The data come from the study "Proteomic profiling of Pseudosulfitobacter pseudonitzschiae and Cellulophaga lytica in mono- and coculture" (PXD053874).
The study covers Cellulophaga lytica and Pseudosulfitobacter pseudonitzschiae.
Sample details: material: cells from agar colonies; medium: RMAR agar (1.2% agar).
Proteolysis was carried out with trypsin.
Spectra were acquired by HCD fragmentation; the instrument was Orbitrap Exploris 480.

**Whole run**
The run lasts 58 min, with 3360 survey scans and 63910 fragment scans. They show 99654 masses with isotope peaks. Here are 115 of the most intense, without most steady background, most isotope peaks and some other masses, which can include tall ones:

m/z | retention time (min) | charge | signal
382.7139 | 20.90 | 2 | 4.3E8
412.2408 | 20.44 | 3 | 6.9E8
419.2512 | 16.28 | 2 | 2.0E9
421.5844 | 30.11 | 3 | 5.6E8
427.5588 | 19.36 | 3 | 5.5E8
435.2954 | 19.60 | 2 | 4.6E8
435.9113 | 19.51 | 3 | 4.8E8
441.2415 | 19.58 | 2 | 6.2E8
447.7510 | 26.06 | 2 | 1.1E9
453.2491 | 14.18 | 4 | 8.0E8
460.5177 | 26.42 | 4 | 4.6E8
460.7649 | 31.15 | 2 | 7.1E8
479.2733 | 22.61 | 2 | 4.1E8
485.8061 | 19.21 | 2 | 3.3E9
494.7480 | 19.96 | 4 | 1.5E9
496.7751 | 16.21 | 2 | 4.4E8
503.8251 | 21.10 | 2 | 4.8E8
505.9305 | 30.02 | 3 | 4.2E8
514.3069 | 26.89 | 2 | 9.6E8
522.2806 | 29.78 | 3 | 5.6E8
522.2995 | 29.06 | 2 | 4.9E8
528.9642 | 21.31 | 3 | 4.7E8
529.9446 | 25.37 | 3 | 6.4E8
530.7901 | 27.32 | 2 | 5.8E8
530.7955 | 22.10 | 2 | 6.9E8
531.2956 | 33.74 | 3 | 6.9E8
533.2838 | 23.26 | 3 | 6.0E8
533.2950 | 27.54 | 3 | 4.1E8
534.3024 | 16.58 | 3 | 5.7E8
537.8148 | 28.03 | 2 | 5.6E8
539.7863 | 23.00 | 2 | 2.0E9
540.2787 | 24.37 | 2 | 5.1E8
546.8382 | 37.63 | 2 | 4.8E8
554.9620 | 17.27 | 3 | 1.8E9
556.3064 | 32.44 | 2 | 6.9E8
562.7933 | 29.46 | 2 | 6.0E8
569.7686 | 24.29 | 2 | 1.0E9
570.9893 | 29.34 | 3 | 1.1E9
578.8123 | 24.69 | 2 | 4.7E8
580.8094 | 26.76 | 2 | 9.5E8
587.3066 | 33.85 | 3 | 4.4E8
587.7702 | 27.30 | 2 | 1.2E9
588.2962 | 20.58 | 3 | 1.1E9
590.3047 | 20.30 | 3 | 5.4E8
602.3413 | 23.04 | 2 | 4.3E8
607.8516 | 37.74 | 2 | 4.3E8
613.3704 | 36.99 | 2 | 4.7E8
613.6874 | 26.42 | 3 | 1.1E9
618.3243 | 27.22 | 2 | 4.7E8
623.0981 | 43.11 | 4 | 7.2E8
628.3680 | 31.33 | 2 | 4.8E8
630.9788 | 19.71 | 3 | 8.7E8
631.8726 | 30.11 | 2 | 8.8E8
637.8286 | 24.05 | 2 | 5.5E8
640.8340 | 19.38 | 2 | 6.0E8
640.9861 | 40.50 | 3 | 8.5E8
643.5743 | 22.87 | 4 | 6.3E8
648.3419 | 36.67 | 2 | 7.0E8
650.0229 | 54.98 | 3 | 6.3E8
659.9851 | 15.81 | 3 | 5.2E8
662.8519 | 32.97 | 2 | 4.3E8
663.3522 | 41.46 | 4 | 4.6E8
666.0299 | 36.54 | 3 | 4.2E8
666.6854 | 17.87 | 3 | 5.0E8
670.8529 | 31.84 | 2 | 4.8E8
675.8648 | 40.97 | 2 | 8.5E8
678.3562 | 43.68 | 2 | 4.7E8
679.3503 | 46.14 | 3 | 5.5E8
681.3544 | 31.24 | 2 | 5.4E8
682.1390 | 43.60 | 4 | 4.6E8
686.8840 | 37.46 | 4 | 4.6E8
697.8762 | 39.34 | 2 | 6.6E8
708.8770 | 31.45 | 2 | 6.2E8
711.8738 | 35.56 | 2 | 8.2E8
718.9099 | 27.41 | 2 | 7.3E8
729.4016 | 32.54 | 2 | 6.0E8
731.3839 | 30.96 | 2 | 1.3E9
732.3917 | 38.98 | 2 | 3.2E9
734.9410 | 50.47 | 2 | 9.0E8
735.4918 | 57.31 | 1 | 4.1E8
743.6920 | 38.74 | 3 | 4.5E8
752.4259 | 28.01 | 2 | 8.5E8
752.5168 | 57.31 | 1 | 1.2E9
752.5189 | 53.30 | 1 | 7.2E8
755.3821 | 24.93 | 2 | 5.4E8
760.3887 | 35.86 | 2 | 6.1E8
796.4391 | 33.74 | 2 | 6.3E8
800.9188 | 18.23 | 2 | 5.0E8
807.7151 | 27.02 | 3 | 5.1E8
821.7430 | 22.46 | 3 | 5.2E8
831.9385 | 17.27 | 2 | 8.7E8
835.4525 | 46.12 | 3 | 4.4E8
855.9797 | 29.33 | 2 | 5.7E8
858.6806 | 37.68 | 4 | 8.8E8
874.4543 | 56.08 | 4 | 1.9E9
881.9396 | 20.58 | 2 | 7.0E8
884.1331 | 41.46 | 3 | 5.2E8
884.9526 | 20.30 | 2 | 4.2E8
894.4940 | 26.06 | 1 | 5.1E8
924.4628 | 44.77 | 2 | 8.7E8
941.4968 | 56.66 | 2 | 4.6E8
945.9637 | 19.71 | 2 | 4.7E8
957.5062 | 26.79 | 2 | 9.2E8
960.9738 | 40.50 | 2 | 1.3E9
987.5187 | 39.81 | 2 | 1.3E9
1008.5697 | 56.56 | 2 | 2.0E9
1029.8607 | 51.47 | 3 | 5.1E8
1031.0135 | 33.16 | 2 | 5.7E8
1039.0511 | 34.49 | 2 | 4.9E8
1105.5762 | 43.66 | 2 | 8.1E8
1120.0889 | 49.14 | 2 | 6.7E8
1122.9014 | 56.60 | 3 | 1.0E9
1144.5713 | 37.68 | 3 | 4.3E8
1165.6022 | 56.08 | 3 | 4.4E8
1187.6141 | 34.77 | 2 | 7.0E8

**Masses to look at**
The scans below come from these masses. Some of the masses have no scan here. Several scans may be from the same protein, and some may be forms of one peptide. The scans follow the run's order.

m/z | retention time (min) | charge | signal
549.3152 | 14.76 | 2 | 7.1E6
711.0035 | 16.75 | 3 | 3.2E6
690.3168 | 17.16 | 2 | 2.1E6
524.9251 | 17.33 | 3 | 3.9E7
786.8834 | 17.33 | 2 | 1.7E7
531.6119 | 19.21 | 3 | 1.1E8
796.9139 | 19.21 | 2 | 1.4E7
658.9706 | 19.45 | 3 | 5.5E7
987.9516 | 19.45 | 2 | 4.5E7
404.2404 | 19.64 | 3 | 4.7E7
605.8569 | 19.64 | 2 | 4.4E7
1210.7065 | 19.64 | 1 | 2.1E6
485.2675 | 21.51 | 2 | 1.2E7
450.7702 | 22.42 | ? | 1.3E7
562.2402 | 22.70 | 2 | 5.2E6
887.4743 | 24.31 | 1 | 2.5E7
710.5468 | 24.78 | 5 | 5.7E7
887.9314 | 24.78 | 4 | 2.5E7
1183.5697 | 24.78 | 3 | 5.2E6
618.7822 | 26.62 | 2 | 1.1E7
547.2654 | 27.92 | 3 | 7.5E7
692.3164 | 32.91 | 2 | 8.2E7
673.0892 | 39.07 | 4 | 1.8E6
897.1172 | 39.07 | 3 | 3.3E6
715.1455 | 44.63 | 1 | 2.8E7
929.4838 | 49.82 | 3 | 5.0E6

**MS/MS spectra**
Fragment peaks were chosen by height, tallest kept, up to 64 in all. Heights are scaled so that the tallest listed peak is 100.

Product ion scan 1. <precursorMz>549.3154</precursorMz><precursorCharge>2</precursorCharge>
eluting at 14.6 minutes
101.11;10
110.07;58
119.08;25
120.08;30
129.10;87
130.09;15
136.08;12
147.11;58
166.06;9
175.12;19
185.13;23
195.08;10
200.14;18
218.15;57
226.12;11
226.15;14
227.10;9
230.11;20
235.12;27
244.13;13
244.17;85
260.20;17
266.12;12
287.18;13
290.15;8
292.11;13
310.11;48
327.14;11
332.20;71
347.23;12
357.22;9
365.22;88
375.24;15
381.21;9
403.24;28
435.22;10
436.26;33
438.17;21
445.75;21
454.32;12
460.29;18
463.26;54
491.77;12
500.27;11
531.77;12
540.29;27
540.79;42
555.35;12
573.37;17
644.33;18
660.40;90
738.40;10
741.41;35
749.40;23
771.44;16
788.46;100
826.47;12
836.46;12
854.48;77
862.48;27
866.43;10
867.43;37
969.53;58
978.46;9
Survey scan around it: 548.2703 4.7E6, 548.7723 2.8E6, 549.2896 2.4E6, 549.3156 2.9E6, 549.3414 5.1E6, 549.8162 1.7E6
Sequence: KDLGETPLPK
Match confidence: 99%
Fragment assignments:
101.11  a1
129.10  y1-H2O
130.09  y1-NH3
147.11  y1
226.12  b2-H2O
226.15  y2-H2O
227.10  b2-NH3
244.13  b2
244.17  y2
357.22  b3
555.35  y5
644.33  b6
741.41  y7
836.46  b8-H2O
969.53  y9

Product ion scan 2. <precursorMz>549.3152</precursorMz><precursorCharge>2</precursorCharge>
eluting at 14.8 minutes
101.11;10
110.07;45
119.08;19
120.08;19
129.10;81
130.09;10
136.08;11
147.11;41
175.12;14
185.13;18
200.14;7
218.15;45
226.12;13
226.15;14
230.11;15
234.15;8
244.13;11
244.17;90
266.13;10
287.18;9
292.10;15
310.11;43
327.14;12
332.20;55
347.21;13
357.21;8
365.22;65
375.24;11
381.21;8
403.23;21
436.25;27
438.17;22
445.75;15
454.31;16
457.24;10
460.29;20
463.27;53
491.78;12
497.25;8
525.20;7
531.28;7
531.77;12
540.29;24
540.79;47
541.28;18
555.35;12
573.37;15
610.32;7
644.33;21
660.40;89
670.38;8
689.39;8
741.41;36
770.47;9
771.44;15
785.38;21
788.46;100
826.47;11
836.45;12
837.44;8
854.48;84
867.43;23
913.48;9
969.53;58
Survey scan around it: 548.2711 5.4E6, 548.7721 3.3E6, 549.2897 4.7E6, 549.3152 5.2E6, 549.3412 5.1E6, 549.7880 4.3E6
Same precursor as scan 1 and at about the same time. The peaks in common include scan 1's b2, b3, b6, y1, y2, y5, y7 and y9.
Sequence: KDLGETPLPK
Match confidence: 99%
Fragment assignments:
101.11  a1
129.10  y1-H2O
130.09  y1-NH3
147.11  y1
226.12  b2-H2O
226.15  y2-H2O
244.13  b2
244.17  y2
357.21  b3
555.35  y5
644.33  b6
741.41  y7
836.45  b8-H2O
969.53  y9

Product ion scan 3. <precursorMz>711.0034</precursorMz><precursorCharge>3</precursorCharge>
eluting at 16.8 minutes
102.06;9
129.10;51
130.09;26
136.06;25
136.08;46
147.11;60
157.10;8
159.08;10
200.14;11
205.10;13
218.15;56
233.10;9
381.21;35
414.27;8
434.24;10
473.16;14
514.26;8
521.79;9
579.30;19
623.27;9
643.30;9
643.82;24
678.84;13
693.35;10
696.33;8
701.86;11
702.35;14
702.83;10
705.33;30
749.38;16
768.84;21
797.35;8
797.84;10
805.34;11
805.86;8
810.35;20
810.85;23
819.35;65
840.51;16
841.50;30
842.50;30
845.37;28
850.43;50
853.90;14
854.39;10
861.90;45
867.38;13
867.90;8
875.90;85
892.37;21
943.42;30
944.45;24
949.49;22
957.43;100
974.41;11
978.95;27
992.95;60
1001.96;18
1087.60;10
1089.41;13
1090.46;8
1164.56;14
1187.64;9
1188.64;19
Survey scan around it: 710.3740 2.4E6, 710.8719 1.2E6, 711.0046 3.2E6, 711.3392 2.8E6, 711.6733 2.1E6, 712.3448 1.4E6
Sequence: REVEESDEDRYQTIYAK
Match confidence: 99%
Fragment assignments:
102.06  Imm-E
129.10  y1-H2O
130.09  y1-NH3
136.08  Imm-Y
147.11  y1
200.14  y2-H2O
218.15  y2
381.21  y3
514.26  b4
521.79  y8(2+)
579.30  y9(2+)
623.27  b10(2+)
643.30  b5
643.82  y10(2+)
705.33  precursor-NH3(3+)
768.84  b12(2+)
810.35  b13-H2O(2+)
810.85  b13-NH3(2+)
819.35  b13(2+)
845.37  b7
867.38  b14-NH3(2+)
875.90  b14(2+)
957.43  b15(2+)
974.41  b8
978.95  y16-H2O(2+)
992.95  b16(2+)

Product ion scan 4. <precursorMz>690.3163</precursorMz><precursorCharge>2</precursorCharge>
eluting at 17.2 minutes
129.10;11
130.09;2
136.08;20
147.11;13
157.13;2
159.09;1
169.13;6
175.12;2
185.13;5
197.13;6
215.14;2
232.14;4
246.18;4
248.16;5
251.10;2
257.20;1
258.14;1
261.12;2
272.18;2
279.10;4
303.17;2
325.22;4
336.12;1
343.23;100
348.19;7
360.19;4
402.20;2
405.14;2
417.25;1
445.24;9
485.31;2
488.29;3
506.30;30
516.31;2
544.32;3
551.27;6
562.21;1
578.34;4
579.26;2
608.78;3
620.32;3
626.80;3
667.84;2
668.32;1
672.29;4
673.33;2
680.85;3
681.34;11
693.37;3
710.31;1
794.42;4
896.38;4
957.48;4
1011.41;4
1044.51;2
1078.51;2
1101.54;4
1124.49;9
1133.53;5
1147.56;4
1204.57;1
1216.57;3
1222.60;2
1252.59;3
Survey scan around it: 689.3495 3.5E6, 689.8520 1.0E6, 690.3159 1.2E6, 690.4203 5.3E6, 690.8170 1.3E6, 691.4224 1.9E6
Sequence: YDGSYTDFRQK
Match confidence: 99%
Fragment assignments:
129.10  y1-H2O
130.09  y1-NH3
136.08  Imm-Y
147.11  y1
251.10  a2
258.14  y2-NH3
279.10  b2
336.12  b3
405.14  b4-H2O
551.27  y9(2+)
578.34  y4
608.78  y10(2+)
693.37  y5
794.42  y6
957.48  y7
1044.51  y8
1101.54  y9
1216.57  y10

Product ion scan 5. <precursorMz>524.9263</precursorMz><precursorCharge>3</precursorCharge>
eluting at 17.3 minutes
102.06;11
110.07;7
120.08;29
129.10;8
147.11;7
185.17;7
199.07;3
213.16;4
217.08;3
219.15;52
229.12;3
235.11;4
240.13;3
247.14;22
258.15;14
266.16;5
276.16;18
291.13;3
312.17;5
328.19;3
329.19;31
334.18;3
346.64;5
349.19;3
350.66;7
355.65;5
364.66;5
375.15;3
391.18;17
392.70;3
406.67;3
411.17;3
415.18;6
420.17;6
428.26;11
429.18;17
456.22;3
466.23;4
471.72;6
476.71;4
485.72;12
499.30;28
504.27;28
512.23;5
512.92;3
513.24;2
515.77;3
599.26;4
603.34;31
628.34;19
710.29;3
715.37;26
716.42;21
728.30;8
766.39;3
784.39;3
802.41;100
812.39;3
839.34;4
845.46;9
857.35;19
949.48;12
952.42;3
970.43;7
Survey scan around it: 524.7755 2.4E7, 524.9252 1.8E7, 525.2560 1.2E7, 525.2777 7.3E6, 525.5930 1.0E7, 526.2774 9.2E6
Sequence: HKMDSEELVIDEK
Match confidence: 99%
Fragment assignments:
102.06  Imm-E
110.07  Imm-H
129.10  y1-H2O
147.11  y1
258.15  y2-H2O
266.16  b2
276.16  y2
291.13  b5-H2O(2+)
328.19  int(VID)
355.65  b6-H2O(2+)
364.66  b6(2+)
391.18  y3
420.17  b7-H2O(2+)
429.18  b7(2+)
476.71  b8-H2O(2+)
485.72  b8(2+)
504.27  y4
512.23  b4
599.26  b5
603.34  y5
710.29  b6-H2O
716.42  y6
728.30  b6
839.34  b7-H2O
845.46  y7
857.35  b7
952.42  b8-H2O
970.43  b8

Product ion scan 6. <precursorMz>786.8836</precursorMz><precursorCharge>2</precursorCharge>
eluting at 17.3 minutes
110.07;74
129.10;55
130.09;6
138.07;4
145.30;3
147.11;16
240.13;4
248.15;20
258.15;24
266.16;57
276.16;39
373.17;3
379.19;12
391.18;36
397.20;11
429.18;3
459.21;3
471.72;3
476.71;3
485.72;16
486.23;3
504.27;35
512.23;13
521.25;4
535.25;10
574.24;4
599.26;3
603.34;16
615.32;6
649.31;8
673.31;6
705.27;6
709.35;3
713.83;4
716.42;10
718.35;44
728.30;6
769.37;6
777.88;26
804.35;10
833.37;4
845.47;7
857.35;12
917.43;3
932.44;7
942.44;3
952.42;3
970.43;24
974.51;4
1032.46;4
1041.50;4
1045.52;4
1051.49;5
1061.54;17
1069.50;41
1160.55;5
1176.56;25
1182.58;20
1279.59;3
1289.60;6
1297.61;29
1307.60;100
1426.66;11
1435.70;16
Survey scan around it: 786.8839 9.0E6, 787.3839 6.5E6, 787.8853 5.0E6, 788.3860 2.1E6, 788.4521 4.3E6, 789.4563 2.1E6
The same neutral mass as scan 5, at another charge and at about the same time. Recurring here: that scan's b8(2+), y1, y2, y3, y4, y5, y6 and y7.
Sequence: HKMDSEELVIDEK
Match confidence: 99%
Fragment assignments:
110.07  Imm-H
129.10  y1-H2O
130.09  y1-NH3
147.11  y1
248.15  b2-H2O
258.15  y2-H2O
266.16  b2
276.16  y2
373.17  y3-H2O
379.19  b3-H2O
391.18  y3
397.20  b3
429.18  b7(2+)
459.21  int(SEEL)
476.71  b8-H2O(2+)
485.72  b8(2+)
504.27  y4
512.23  b4
535.25  b9(2+)
599.26  b5
603.34  y5
649.31  b11(2+)
709.35  y12-H2O(2+)
713.83  b12(2+)
716.42  y6
718.35  y12(2+)
728.30  b6
777.88  precursor-H2O(2+)
845.47  y7
857.35  b7
942.44  a8
952.42  b8-H2O
970.43  b8
974.51  y8
1041.50  a9
1051.49  b9-H2O
1061.54  y9
1069.50  b9
1176.56  y10
1182.58  b10
1279.59  b11-H2O
1289.60  y11-H2O
1297.61  b11
1307.60  y11
1426.66  b12
1435.70  y12

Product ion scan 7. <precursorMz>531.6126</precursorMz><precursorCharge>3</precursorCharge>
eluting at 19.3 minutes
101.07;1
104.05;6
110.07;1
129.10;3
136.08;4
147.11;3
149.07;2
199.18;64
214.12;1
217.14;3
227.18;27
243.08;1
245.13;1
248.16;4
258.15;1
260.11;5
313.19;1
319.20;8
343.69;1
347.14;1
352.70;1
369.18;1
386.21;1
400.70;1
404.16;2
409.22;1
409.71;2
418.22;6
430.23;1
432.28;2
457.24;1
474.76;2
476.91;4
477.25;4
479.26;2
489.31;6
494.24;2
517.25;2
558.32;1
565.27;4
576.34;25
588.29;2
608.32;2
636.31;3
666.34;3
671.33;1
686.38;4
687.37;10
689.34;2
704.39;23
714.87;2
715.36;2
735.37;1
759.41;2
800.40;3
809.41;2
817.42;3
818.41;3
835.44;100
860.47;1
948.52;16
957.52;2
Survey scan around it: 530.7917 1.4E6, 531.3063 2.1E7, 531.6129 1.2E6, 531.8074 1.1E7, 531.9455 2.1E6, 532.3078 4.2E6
Sequence: HEGAVAAPTAGLHFSK
Match confidence: 90%
Fragment assignments:
110.07  Imm-H
129.10  y1-H2O
147.11  y1
479.26  y9(2+)
494.24  b5
565.27  b6
636.31  b7
759.41  y7
860.47  y8
957.52  y9
Looks chimeric with: IIMQSGIATK, charge 2, m/z 531.31; its peaks: b2 227.18, y2 248.16, y3 319.20, y4 432.28, y6 576.34, y7 704.39, y8 835.44, y9 948.52

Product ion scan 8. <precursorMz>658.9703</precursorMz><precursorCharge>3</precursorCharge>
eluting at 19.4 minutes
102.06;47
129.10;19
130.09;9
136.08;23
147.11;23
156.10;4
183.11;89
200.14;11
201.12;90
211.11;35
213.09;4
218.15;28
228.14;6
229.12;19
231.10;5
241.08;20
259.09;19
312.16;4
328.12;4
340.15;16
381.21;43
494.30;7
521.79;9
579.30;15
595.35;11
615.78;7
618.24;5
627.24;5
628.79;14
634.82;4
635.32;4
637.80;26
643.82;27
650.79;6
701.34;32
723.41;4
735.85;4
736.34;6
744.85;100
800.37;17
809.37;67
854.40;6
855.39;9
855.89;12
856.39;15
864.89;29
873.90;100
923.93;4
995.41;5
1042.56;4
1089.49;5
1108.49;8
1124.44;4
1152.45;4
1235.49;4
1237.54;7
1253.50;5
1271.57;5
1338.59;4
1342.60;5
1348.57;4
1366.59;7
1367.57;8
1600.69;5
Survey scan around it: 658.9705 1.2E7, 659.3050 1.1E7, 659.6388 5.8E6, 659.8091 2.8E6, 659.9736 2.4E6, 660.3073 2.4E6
Relative to scan 3, the neutral mass is about 156.10 Da lighter. The peaks in common include that scan's y1, y2, y3, y8(2+), y9(2+) and y10(2+).
Sequence: EVEESDEDRYQTIYAK
Match confidence: 99%
Fragment assignments:
102.06  a1
129.10  y1-H2O
130.09  y1-NH3
136.08  Imm-Y
147.11  y1
200.14  y2-H2O
201.12  a2
211.11  b2-H2O
218.15  y2
229.12  b2
231.10  int(EE-CO)
241.08  int(EE-H2O)
259.09  int(EE)
340.15  b3-H2O
381.21  y3
494.30  y4
521.79  y8(2+)
579.30  y9(2+)
595.35  y5
618.24  b10-NH3(2+)
634.82  y10-H2O(2+)
635.32  y10-H2O(2+) M+1
643.82  y10(2+)
701.34  y11(2+)
723.41  y6
735.85  y12-H2O(2+)
736.34  y12-NH3(2+)
744.85  y12(2+)
800.37  y13-H2O(2+)
809.37  y13(2+)
864.89  y14-H2O(2+)
873.90  y14(2+)

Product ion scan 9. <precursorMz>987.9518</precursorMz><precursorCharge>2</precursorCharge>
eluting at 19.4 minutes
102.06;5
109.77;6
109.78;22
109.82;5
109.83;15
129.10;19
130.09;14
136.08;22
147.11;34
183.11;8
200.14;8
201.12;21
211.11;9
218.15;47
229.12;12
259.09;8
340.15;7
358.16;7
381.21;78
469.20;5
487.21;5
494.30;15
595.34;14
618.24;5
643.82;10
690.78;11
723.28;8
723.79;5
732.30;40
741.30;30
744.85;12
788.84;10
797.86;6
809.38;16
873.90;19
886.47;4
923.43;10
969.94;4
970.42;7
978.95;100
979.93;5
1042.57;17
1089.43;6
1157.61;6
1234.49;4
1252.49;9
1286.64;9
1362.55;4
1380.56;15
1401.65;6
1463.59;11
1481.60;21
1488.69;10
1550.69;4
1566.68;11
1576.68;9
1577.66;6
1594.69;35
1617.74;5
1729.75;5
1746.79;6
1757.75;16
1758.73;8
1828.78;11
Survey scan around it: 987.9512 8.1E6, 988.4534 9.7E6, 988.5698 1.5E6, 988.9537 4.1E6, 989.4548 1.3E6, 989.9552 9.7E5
Same neutral mass as scan 8, at another charge and at about the same time. The peaks in common include scan 8's y2, y3, y4, y5, y10(2+), y12(2+), y13(2+) and y14(2+).
Sequence: EVEESDEDRYQTIYAK
Match confidence: 99%
Fragment assignments:
102.06  a1
129.10  y1-H2O
130.09  y1-NH3
136.08  Imm-Y
147.11  y1
200.14  y2-H2O
201.12  a2
211.11  b2-H2O
218.15  y2
229.12  b2
259.09  int(EE)
340.15  b3-H2O
358.16  b3
381.21  y3
469.20  b4-H2O
487.21  b4
494.30  y4
595.34  y5
618.24  b10-NH3(2+)
643.82  y10(2+)
690.78  b11(2+)
732.30  b12-H2O(2+)
741.30  b12(2+)
744.85  y12(2+)
788.84  b13-H2O(2+)
797.86  b13(2+)
809.38  y13(2+)
873.90  y14(2+)
886.47  y7
923.43  y15(2+)
978.95  precursor-H2O(2+)
1042.57  y8
1089.43  b9
1234.49  b10-H2O
1252.49  b10
1286.64  y10
1362.55  b11-H2O
1380.56  b11
1463.59  b12-H2O
1481.60  b12
1488.69  y12
1576.68  b13-H2O
1577.66  b13-NH3
1594.69  b13
1617.74  y13
1729.75  y14-NH3
1746.79  y14
1757.75  b14
1828.78  b15

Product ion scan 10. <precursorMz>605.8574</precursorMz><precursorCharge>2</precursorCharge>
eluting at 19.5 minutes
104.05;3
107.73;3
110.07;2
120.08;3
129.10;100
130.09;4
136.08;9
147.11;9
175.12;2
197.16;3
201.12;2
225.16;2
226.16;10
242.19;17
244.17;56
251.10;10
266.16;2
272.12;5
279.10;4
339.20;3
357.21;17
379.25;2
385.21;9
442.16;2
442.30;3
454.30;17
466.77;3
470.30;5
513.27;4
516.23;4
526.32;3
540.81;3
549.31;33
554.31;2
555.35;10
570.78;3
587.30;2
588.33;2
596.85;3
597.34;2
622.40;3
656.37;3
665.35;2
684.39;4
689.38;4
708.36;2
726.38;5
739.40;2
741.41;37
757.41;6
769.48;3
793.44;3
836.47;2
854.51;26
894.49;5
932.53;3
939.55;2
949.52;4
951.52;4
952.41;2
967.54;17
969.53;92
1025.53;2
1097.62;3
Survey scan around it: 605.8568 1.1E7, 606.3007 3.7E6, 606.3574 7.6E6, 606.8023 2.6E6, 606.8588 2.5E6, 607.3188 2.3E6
Against scan 1, this peptide measures about 113.08 Da heavier. Recurring here: scan 1's y1, y2, y5, y7 and y9. Moved by the same mass: scan 1's b2 to 357.21 (b3 here), b3 to 470.30 (b4 here), b6 to 757.41 (b7 here).
Sequence: LKDLGETPLPK
Match confidence: 99%
Fragment assignments:
129.10  y1-H2O
130.09  y1-NH3
147.11  y1
225.16  b2-NH3
226.16  y2-H2O
242.19  b2
244.17  y2
339.20  b3-H2O
357.21  b3
442.30  a4
454.30  y4
470.30  b4
540.81  y10-NH3(2+)
549.31  y10(2+)
555.35  y5
596.85  precursor-H2O(2+)
597.34  precursor-NH3(2+)
656.37  b6
684.39  y6
739.40  b7-H2O
741.41  y7
757.41  b7
854.51  y8
939.55  a9
951.52  y9-H2O
967.54  b9
969.53  y9
1097.62  y10
Looks chimeric with: DYYFHKIPK, charge 2, m/z 605.82; its peaks: b2 279.10, b3 442.16, y5 622.40, y6 769.48, y7 932.53

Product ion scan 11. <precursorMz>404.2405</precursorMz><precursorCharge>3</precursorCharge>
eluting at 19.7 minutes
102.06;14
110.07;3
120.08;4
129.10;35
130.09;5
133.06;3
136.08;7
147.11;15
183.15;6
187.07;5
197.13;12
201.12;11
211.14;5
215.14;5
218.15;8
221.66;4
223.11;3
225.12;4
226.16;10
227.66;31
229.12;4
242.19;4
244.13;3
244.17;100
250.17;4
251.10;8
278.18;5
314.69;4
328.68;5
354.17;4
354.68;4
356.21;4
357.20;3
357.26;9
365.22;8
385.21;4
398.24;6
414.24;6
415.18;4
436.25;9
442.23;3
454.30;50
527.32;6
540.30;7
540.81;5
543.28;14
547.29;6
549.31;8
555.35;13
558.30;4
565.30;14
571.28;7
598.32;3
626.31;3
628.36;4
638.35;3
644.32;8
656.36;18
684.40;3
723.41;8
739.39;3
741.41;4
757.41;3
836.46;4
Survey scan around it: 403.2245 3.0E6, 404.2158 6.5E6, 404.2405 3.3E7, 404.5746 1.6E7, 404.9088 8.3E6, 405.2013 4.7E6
The same neutral mass as scan 10, in a different charge state and at about the same time. The peaks in common include that scan's b7, y1, y2, y4, y5, y6, y7 and y10(2+).
Sequence: LKDLGETPLPK
Match confidence: 99%
Fragment assignments:
102.06  Imm-E
129.10  y1-H2O
130.09  y1-NH3
147.11  y1
183.15  int(PL-CO)
187.07  int(GE)
201.12  int(DL-CO)
211.14  int(PL)
226.16  y2-H2O
227.66  y4(2+)
229.12  int(DL)
242.19  b2
244.13  int(KD)
244.17  y2
278.18  y5(2+)
328.68  b6(2+)
398.24  precursor-H2O(3+)
414.24  int(KDLG)
415.18  int(DLGE)
454.30  y4
527.32  b5
549.31  y10(2+)
555.35  y5
638.35  b6-H2O
656.36  b6
684.40  y6
723.41  y7-H2O
739.39  b7-H2O
741.41  y7
757.41  b7

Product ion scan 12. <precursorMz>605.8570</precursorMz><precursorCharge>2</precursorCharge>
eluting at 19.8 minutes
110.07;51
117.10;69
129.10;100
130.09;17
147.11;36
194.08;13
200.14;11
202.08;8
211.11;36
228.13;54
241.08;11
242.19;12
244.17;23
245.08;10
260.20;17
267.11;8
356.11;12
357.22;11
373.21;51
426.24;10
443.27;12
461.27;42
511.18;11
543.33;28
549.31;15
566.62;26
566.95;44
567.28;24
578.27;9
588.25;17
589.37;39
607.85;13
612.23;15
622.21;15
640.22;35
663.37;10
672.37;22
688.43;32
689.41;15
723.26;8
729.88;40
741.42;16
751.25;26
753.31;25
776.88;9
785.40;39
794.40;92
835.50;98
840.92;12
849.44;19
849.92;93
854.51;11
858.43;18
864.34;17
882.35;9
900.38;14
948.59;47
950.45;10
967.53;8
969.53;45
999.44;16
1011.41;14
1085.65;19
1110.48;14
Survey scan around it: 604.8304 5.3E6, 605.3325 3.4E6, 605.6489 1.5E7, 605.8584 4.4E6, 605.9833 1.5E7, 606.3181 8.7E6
Same neutral mass as scan 11, at another charge and at about the same time. Shared peaks include scan 11's b2, y1, y2, y7 and y10(2+).
Sequence: LKDLGETPLPK
Match confidence: 90%
Fragment assignments:
129.10  y1-H2O
130.09  y1-NH3
147.11  y1
242.19  b2
244.17  y2
357.22  b3
549.31  y10(2+)
741.42  y7
969.53  y9

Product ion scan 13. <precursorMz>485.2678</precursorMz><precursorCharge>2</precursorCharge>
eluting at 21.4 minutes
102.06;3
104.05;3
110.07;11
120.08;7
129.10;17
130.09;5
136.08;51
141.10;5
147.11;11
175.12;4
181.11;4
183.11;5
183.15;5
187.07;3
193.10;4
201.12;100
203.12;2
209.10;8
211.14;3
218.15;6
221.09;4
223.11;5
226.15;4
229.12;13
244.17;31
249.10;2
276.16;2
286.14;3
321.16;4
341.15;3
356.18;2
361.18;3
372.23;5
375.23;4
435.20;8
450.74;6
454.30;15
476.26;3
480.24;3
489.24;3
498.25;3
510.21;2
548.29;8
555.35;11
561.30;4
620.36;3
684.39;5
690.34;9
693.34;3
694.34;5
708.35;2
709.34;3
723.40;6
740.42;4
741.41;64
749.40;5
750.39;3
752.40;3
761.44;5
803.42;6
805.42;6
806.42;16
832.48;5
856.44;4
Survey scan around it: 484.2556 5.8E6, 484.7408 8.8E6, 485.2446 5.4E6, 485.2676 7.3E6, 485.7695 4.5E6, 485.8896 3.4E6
Relative to scan 2, this peptide measures about 128.09 Da lighter. Shared peaks include scan 2's y1, y2, y5 and y7. Moved by the same mass: scan 2's b3 to 229.12 (b2 here).
Sequence: DLGETPLPK
Match confidence: 99%
Fragment assignments:
102.06  Imm-E
129.10  y1-H2O
130.09  y1-NH3
147.11  y1
183.15  int(PL-CO)
187.07  int(GE)
201.12  a2
211.14  int(PL)
226.15  y2-H2O
229.12  b2
244.17  y2
286.14  b3
454.30  y4
476.26  precursor-H2O(2+)
555.35  y5
684.39  y6
708.35  b7-H2O
723.40  y7-H2O
741.41  y7

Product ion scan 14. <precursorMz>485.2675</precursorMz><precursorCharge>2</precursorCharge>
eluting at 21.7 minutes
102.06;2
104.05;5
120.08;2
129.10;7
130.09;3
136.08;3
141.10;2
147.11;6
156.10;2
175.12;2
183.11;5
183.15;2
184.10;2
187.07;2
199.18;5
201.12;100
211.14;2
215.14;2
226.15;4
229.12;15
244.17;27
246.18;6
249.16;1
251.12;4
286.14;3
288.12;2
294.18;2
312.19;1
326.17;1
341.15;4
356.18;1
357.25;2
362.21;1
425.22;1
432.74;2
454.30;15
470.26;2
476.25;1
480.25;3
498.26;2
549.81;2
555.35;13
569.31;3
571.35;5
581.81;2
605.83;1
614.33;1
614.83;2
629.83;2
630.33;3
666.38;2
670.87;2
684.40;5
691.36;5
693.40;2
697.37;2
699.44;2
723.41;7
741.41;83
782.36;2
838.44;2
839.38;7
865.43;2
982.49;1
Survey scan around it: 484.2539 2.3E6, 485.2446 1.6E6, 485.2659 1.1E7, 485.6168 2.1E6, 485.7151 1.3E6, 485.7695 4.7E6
The same precursor as scan 13 and at about the same time. Recurring here: scan 13's b2, b3, y1, y2, y4, y5, y6 and y7.
Sequence: DLGETPLPK
Match confidence: 99%
Fragment assignments:
102.06  Imm-E
129.10  y1-H2O
130.09  y1-NH3
147.11  y1
183.15  int(PL-CO)
187.07  int(GE)
201.12  a2
211.14  int(PL)
226.15  y2-H2O
229.12  b2
244.17  y2
286.14  b3
288.12  int(GET)
294.18  int(TPL-H2O)
312.19  int(TPL)
357.25  y3
362.21  y7-H2O(2+)
454.30  y4
555.35  y5
666.38  y6-H2O
684.40  y6
723.41  y7-H2O
741.41  y7

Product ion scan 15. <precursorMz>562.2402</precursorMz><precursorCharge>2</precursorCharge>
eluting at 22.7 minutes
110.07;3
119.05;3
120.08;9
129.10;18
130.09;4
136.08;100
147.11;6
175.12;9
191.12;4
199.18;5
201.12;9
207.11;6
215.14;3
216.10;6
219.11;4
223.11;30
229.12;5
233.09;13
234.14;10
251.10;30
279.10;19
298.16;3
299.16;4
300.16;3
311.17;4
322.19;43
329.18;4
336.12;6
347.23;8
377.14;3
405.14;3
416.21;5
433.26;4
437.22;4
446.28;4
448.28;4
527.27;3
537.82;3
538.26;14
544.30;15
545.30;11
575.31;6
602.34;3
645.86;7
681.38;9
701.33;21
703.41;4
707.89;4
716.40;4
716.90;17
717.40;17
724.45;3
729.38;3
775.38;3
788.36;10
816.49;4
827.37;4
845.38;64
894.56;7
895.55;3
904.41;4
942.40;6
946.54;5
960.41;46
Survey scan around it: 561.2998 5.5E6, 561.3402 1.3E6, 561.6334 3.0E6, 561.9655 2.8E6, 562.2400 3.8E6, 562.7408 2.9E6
Relative to scan 4, this peptide measures about 256.15 Da lighter. Shared peaks include that scan's b2 and b3. Moved by the same mass: that scan's y4 to 322.19 (y2 here), y5 to 437.22 (y3 here), y6 to 538.26 (y4 here), y7 to 701.33 (y5 here), y8 to 788.36 (y6 here).
Sequence: YDGSYTDFR
Match confidence: 99%
Fragment assignments:
120.08  Imm-F
136.08  Imm-Y
175.12  y1
251.10  a2
279.10  b2
322.19  y2
336.12  b3
405.14  b4-H2O
437.22  y3
538.26  y4
701.33  y5
788.36  y6
827.37  y7-H2O
845.38  y7
942.40  y8-H2O
960.41  y8

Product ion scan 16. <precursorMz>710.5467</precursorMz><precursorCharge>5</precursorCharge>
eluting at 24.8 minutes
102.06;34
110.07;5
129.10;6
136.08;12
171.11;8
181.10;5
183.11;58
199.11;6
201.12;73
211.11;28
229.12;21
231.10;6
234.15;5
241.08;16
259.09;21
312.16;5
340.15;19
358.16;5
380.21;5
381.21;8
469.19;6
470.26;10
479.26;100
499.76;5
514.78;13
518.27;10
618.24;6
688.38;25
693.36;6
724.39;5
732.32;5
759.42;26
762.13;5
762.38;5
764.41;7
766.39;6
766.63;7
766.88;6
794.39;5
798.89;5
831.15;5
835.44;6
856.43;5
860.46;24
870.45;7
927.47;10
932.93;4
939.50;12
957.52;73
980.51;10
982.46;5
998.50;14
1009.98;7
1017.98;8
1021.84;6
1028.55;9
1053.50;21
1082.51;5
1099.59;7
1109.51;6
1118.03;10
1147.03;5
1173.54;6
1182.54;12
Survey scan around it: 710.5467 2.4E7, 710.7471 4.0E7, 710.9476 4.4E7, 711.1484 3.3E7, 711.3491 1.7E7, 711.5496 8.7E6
Against scan 7, the neutral mass is about 1955.88 Da heavier. Shared peaks include scan 7's y7, y8, y9 and y9(2+).
Sequence: EVEESDEDRYQTIYAKHEGAVAAPTAGLHFSK
Match confidence: 90%
Fragment assignments:
102.06  a1
110.07  Imm-H
129.10  y1-H2O
136.08  Imm-Y
171.11  int(AV)
181.10  int(PT-H2O)
199.11  int(PT)
201.12  a2
211.11  b2-H2O
229.12  b2
231.10  int(EE-CO)
234.15  y2
241.08  int(EE-H2O)
259.09  int(EE)
340.15  b3-H2O
358.16  b3
380.21  y7(2+)
381.21  y3
469.19  b4-H2O
470.26  y9-H2O(2+)
479.26  y9(2+)
514.78  y10(2+)
518.27  y4
618.24  b10-NH3(2+)
688.38  y6
759.42  y7
860.46  y8
939.50  y9-H2O
957.52  y9
1028.55  y10
1099.59  y11

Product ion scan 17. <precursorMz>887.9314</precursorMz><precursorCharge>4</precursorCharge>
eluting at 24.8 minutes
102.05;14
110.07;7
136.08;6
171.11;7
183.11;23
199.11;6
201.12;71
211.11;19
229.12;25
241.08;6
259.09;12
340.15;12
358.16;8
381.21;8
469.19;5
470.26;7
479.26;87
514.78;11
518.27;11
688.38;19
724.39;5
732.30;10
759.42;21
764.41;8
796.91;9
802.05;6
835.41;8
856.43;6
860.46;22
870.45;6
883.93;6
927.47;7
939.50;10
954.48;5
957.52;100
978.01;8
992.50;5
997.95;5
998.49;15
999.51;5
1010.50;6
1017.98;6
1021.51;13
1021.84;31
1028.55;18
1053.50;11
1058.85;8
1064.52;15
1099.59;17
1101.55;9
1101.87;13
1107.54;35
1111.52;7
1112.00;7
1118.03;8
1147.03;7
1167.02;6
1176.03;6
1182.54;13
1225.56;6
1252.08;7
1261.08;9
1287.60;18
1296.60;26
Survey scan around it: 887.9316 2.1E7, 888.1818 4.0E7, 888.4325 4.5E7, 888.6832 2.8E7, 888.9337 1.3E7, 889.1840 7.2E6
The same neutral mass as scan 16, at another charge and at about the same time. Recurring here: scan 16's y6, y7, y8, y9, y9(2+), y10, y10(2+) and y11.
Sequence: EVEESDEDRYQTIYAKHEGAVAAPTAGLHFSK
Match confidence: 99%
Fragment assignments:
102.05  a1
110.07  Imm-H
136.08  Imm-Y
171.11  int(AV)
199.11  int(PT)
201.12  a2
211.11  b2-H2O
229.12  b2
241.08  int(EE-H2O)
259.09  int(EE)
340.15  b3-H2O
358.16  b3
381.21  y3
469.19  b4-H2O
470.26  y9-H2O(2+)
479.26  y9(2+)
514.78  y10(2+)
518.27  y4
688.38  y6
732.30  b12-H2O(2+)
759.42  y7
796.91  y16(2+)
860.46  y8
939.50  y9-H2O
957.52  y9
978.01  y19(2+)
992.50  y27(3+)
1021.51  y28(3+)
1021.84  y28(3+) M+1
1028.55  y10
1064.52  y29(3+)
1099.59  y11
1107.54  y30(3+)
1112.00  b18(2+)
1167.02  b20-H2O(2+)
1176.03  b20(2+)
1225.56  b21(2+)
1252.08  b22-H2O(2+)
1261.08  b22(2+)
1287.60  b23-H2O(2+)
1296.60  b23(2+)

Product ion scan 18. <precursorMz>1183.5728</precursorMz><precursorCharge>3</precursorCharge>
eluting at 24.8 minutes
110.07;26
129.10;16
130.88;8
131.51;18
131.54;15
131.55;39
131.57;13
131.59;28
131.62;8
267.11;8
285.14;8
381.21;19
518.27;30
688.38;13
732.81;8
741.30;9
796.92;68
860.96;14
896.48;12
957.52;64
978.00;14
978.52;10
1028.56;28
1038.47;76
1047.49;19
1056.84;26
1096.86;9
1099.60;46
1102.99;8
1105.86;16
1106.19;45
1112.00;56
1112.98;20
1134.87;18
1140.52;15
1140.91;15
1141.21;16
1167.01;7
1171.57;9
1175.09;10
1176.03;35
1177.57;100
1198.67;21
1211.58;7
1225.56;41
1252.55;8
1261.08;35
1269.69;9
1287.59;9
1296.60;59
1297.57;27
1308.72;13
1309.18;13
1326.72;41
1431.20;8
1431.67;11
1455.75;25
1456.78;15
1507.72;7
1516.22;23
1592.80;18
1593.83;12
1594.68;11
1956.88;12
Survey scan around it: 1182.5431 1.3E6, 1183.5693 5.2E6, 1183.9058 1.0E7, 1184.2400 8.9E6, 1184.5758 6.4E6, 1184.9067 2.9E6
Same neutral mass as scan 17, at another charge and at about the same time. Shared peaks include scan 17's y3, y4, y6, y9, y10, y11, y16(2+) and y19(2+).
Sequence: EVEESDEDRYQTIYAKHEGAVAAPTAGLHFSK
Match confidence: 90%
Fragment assignments:
110.07  Imm-H
129.10  y1-H2O
267.11  int(HE)
285.14  int(HF)
381.21  y3
518.27  y4
688.38  y6
741.30  b12(2+)
796.92  y16(2+)
860.96  y17(2+)
896.48  y18(2+)
957.52  y9
978.00  y19(2+)
1028.56  y10
1038.47  b17-H2O(2+)
1099.60  y11
1102.99  b18-H2O(2+)
1112.00  b18(2+)
1167.01  b20-H2O(2+)
1176.03  b20(2+)
1177.57  precursor-H2O(3+)
1198.67  y12
1225.56  b21(2+)
1261.08  b22(2+)
1269.69  y13
1287.59  b23-H2O(2+)
1296.60  b23(2+)
1308.72  y14-H2O
1326.72  y14
1455.75  y15
1507.72  b28-NH3(2+)
1516.22  b28(2+)
1592.80  y16
1594.68  b13
1956.88  b16

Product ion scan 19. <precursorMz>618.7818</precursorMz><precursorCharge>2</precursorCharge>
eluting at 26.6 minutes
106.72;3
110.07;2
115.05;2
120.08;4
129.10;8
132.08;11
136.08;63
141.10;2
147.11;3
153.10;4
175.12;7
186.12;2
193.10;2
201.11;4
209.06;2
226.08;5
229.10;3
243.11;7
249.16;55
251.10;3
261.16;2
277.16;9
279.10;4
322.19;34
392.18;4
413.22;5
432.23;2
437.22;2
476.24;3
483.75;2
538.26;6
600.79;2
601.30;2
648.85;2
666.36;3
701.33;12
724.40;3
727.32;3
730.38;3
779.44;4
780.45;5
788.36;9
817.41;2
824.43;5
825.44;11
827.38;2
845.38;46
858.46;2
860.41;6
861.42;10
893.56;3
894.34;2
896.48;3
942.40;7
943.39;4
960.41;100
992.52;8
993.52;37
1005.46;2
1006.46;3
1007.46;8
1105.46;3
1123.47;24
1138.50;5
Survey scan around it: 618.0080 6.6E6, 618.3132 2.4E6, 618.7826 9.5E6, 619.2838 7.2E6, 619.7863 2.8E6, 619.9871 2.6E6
Compared with scan 15, the neutral mass is about 113.08 Da heavier. Shared peaks include scan 15's y1, y2, y3, y4, y5, y6, y7 and y8. Shifted by that mass: that scan's b2 to 392.18 (b3 here).
Sequence: LYDGSYTDFR
Match confidence: 99%
Fragment assignments:
120.08  Imm-F
136.08  Imm-Y
175.12  y1
249.16  a2
251.10  int(SY)
277.16  b2
279.10  int(YD)
322.19  y2
392.18  b3
437.22  y3
538.26  y4
701.33  y5
788.36  y6
827.38  y7-H2O
845.38  y7
942.40  y8-H2O
943.39  y8-NH3
960.41  y8
1105.46  y9-H2O
1123.47  y9

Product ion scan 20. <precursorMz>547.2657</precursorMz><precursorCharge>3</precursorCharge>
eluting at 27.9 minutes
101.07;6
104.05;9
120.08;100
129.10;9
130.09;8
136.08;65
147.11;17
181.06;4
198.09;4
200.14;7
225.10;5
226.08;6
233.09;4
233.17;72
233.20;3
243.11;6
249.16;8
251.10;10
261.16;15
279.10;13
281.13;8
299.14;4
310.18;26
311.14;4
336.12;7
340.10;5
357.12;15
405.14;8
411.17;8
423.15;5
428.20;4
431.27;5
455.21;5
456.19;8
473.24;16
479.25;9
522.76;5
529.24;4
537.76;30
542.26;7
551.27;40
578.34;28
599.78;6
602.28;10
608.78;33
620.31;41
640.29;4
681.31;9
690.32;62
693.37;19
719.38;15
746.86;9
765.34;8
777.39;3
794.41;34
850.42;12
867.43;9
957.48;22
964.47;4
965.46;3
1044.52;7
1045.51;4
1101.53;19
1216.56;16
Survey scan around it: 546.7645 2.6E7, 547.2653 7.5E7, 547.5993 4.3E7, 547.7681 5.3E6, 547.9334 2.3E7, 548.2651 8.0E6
Compared with scan 4, this peptide measures about 260.16 Da heavier. The peaks in common include scan 4's y4, y5, y6, y7, y9, y9(2+), y10 and y10(2+).
Sequence: FLYDGSYTDFRQK
Match confidence: 99%
Fragment assignments:
101.07  Imm-Q
120.08  Imm-F
129.10  y1-H2O
130.09  y1-NH3
136.08  Imm-Y
147.11  y1
233.09  int(SY-H2O)
233.17  a2
251.10  int(SY)
261.16  b2
279.10  int(YD)
336.12  int(YDG)
423.15  int(YDGS)
431.27  y3
479.25  y7(2+)
522.76  y8(2+)
542.26  y9-H2O(2+)
551.27  y9(2+)
578.34  y4
599.78  y10-H2O(2+)
608.78  y10(2+)
681.31  y11-H2O(2+)
690.32  y11(2+)
693.37  y5
746.86  y12(2+)
777.39  y6-NH3
794.41  y6
957.48  y7
1101.53  y9
1216.56  y10
Looks chimeric with: QNMVFYYK, charge 2, m/z 546.76; its peaks: b2 243.11, y2 310.18, y3 473.24, y4 620.31, y5 719.38, y6 850.42

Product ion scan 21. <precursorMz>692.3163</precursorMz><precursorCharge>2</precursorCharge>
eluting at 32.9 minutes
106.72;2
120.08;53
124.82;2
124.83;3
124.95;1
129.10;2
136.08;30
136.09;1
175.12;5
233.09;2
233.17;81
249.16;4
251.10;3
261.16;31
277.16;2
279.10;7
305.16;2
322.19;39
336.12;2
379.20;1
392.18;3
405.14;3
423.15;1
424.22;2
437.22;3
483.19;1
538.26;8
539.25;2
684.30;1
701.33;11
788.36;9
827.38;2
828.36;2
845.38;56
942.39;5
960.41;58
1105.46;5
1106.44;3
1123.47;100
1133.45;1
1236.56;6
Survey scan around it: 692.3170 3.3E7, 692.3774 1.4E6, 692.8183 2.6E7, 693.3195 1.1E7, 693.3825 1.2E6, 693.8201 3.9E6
Against scan 19, this peptide measures about 147.07 Da heavier. The peaks in common include scan 19's y2, y3, y4, y5, y6, y7, y8 and y9. Moved by the same mass: that scan's b2 to 424.22 (b3 here), b3 to 539.25 (b4 here).
Sequence: FLYDGSYTDFR
Match confidence: 99%
Fragment assignments:
120.08  Imm-F
136.08  Imm-Y
175.12  y1
233.09  int(SY-H2O)
233.17  a2
249.16  int(LY-CO)
251.10  int(SY)
261.16  b2
277.16  int(LY)
279.10  int(YD)
305.16  y2-NH3
322.19  y2
336.12  int(YDG)
392.18  int(LYD)
423.15  int(YDGS)
424.22  b3
437.22  y3
538.26  y4
539.25  b4
684.30  y5-NH3
701.33  y5
788.36  y6
827.38  y7-H2O
828.36  b7-H2O
845.38  y7
942.39  y8-H2O
960.41  y8
1105.46  y9-H2O
1106.44  y9-NH3
1123.47  y9
1236.56  y10

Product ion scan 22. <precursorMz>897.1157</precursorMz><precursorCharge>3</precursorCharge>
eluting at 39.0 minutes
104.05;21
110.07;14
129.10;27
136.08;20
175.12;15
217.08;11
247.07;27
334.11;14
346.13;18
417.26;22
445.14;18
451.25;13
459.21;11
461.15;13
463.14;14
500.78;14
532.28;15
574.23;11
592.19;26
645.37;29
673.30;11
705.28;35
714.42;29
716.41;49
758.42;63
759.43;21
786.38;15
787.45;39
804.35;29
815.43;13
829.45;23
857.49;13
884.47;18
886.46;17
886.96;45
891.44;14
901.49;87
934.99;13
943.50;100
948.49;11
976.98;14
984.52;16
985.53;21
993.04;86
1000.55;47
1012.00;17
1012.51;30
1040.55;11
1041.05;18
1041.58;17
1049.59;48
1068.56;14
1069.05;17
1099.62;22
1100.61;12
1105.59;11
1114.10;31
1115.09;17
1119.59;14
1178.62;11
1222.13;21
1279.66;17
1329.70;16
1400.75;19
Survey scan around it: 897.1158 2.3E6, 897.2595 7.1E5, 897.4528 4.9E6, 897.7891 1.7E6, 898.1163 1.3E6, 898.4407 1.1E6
Sequence: MDSEELVIDEKATEVVNAAIDNKR
Match confidence: 99%
Fragment assignments:
104.05  Imm-M
175.12  y1
217.08  int(SE)
247.07  b2
334.11  b3
346.13  int(SEE)
417.26  y3
445.14  b4-H2O
451.25  y8(2+)
459.21  int(SEEL)
461.15  int(DSEE)
463.14  b4
500.78  y9(2+)
532.28  y4
592.19  b5
645.37  y5
705.28  b6
716.41  y6
787.45  y7
804.35  b7
829.45  y15(2+)
884.47  y8-NH3
886.96  y16(2+)
891.44  precursor-NH3(3+)
901.49  y8
934.99  y17-NH3(2+)
943.50  y17(2+)
984.52  y18-NH3(2+)
993.04  y18(2+)
1000.55  y9
1049.59  y19(2+)
1099.62  y10
1105.59  y20-NH3(2+)
1114.10  y20(2+)
1178.62  y21(2+)
1222.13  y22(2+)
1279.66  y23(2+)
1329.70  y12
1400.75  y13

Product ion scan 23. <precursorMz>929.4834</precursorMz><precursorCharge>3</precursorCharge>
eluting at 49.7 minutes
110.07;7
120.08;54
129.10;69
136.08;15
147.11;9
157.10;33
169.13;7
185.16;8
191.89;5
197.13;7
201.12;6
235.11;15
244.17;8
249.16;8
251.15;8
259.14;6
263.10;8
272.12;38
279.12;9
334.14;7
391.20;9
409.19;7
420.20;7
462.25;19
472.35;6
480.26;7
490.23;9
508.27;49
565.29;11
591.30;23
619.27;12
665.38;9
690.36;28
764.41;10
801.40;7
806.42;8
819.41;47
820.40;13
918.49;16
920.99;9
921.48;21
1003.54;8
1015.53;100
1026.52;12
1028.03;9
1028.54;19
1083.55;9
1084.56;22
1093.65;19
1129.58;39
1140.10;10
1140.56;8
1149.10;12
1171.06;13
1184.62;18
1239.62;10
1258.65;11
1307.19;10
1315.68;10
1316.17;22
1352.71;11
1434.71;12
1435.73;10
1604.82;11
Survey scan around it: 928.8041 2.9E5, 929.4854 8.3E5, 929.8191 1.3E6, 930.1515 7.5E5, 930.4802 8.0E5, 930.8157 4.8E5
Sequence: GVDFAELTLHVGLGTFNPVEVEDLSK
Match confidence: 99%
Fragment assignments:
110.07  Imm-H
120.08  Imm-F
129.10  a2
147.11  y1
157.10  b2
169.13  int(PV-CO)
197.13  int(PV)
201.12  int(LS)
235.11  int(DF-CO)
263.10  int(DF)
272.12  b3
334.14  int(DFA)
462.25  y4
490.23  b5
508.27  y9(2+)
565.29  y10(2+)
591.30  y5
619.27  b6
690.36  y6
801.40  y7-H2O
819.41  y7
918.49  y8
920.99  y17(2+)
1015.53  y9
1028.03  y19(2+)
1028.54  y19(2+) M+1
1083.55  b10
1129.58  y10
1140.10  y21-H2O(2+)
1149.10  y21(2+)
1184.62  y22(2+)
1239.62  b12
1258.65  y11-H2O
1315.68  y24(2+)
1352.71  b13
1434.71  y13
1604.82  y15

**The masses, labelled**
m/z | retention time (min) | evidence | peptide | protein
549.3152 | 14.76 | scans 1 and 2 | KDLGETPLPK | queA
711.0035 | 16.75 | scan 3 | REVEESDEDRYQTIYAK | queA
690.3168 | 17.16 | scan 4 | YDGSYTDFRQK | queA
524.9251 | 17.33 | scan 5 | HKMDSEELVIDEK | queA
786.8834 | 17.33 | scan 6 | HKMDSEELVIDEK | queA
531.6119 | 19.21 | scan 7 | HEGAVAAPTAGLHFSK | queA
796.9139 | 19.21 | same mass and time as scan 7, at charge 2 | HEGAVAAPTAGLHFSK | queA
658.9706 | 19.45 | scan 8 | EVEESDEDRYQTIYAK | queA
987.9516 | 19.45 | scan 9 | EVEESDEDRYQTIYAK | queA
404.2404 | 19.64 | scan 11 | LKDLGETPLPK | queA
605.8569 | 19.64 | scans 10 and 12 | LKDLGETPLPK | queA
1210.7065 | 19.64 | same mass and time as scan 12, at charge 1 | LKDLGETPLPK | queA
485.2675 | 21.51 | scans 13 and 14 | DLGETPLPK | queA
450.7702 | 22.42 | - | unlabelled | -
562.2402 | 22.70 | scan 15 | YDGSYTDFR | queA
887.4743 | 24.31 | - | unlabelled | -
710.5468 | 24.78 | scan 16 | EVEESDEDRYQTIYAKHEGAVAAPTAGLHFSK | queA
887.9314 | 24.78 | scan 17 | EVEESDEDRYQTIYAKHEGAVAAPTAGLHFSK | queA
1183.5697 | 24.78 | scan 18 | EVEESDEDRYQTIYAKHEGAVAAPTAGLHFSK | queA
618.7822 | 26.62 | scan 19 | LYDGSYTDFR | queA
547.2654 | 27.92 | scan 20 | FLYDGSYTDFRQK | queA
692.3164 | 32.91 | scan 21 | FLYDGSYTDFR | queA
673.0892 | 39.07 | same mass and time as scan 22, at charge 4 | MDSEELVIDEKATEVVNAAIDNKR | queA
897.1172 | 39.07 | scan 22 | MDSEELVIDEKATEVVNAAIDNKR | queA
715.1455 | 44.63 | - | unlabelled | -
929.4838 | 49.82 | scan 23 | GVDFAELTLHVGLGTFNPVEVEDLSK | queA

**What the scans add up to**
- Scans 1, 2, 3, 4, 5, 6, 7, 8, 9, 10, 11, 12, 13, 14, 15, 16, 17, 18, 19, 20, 21, 22 and 23: 15 peptides of S-adenosylmethionine:tRNA ribosyltransferase-isomerase (queA, F0RDQ5). These scans cover residues 135-158, 162-194 and 204-255 of its 349 residues.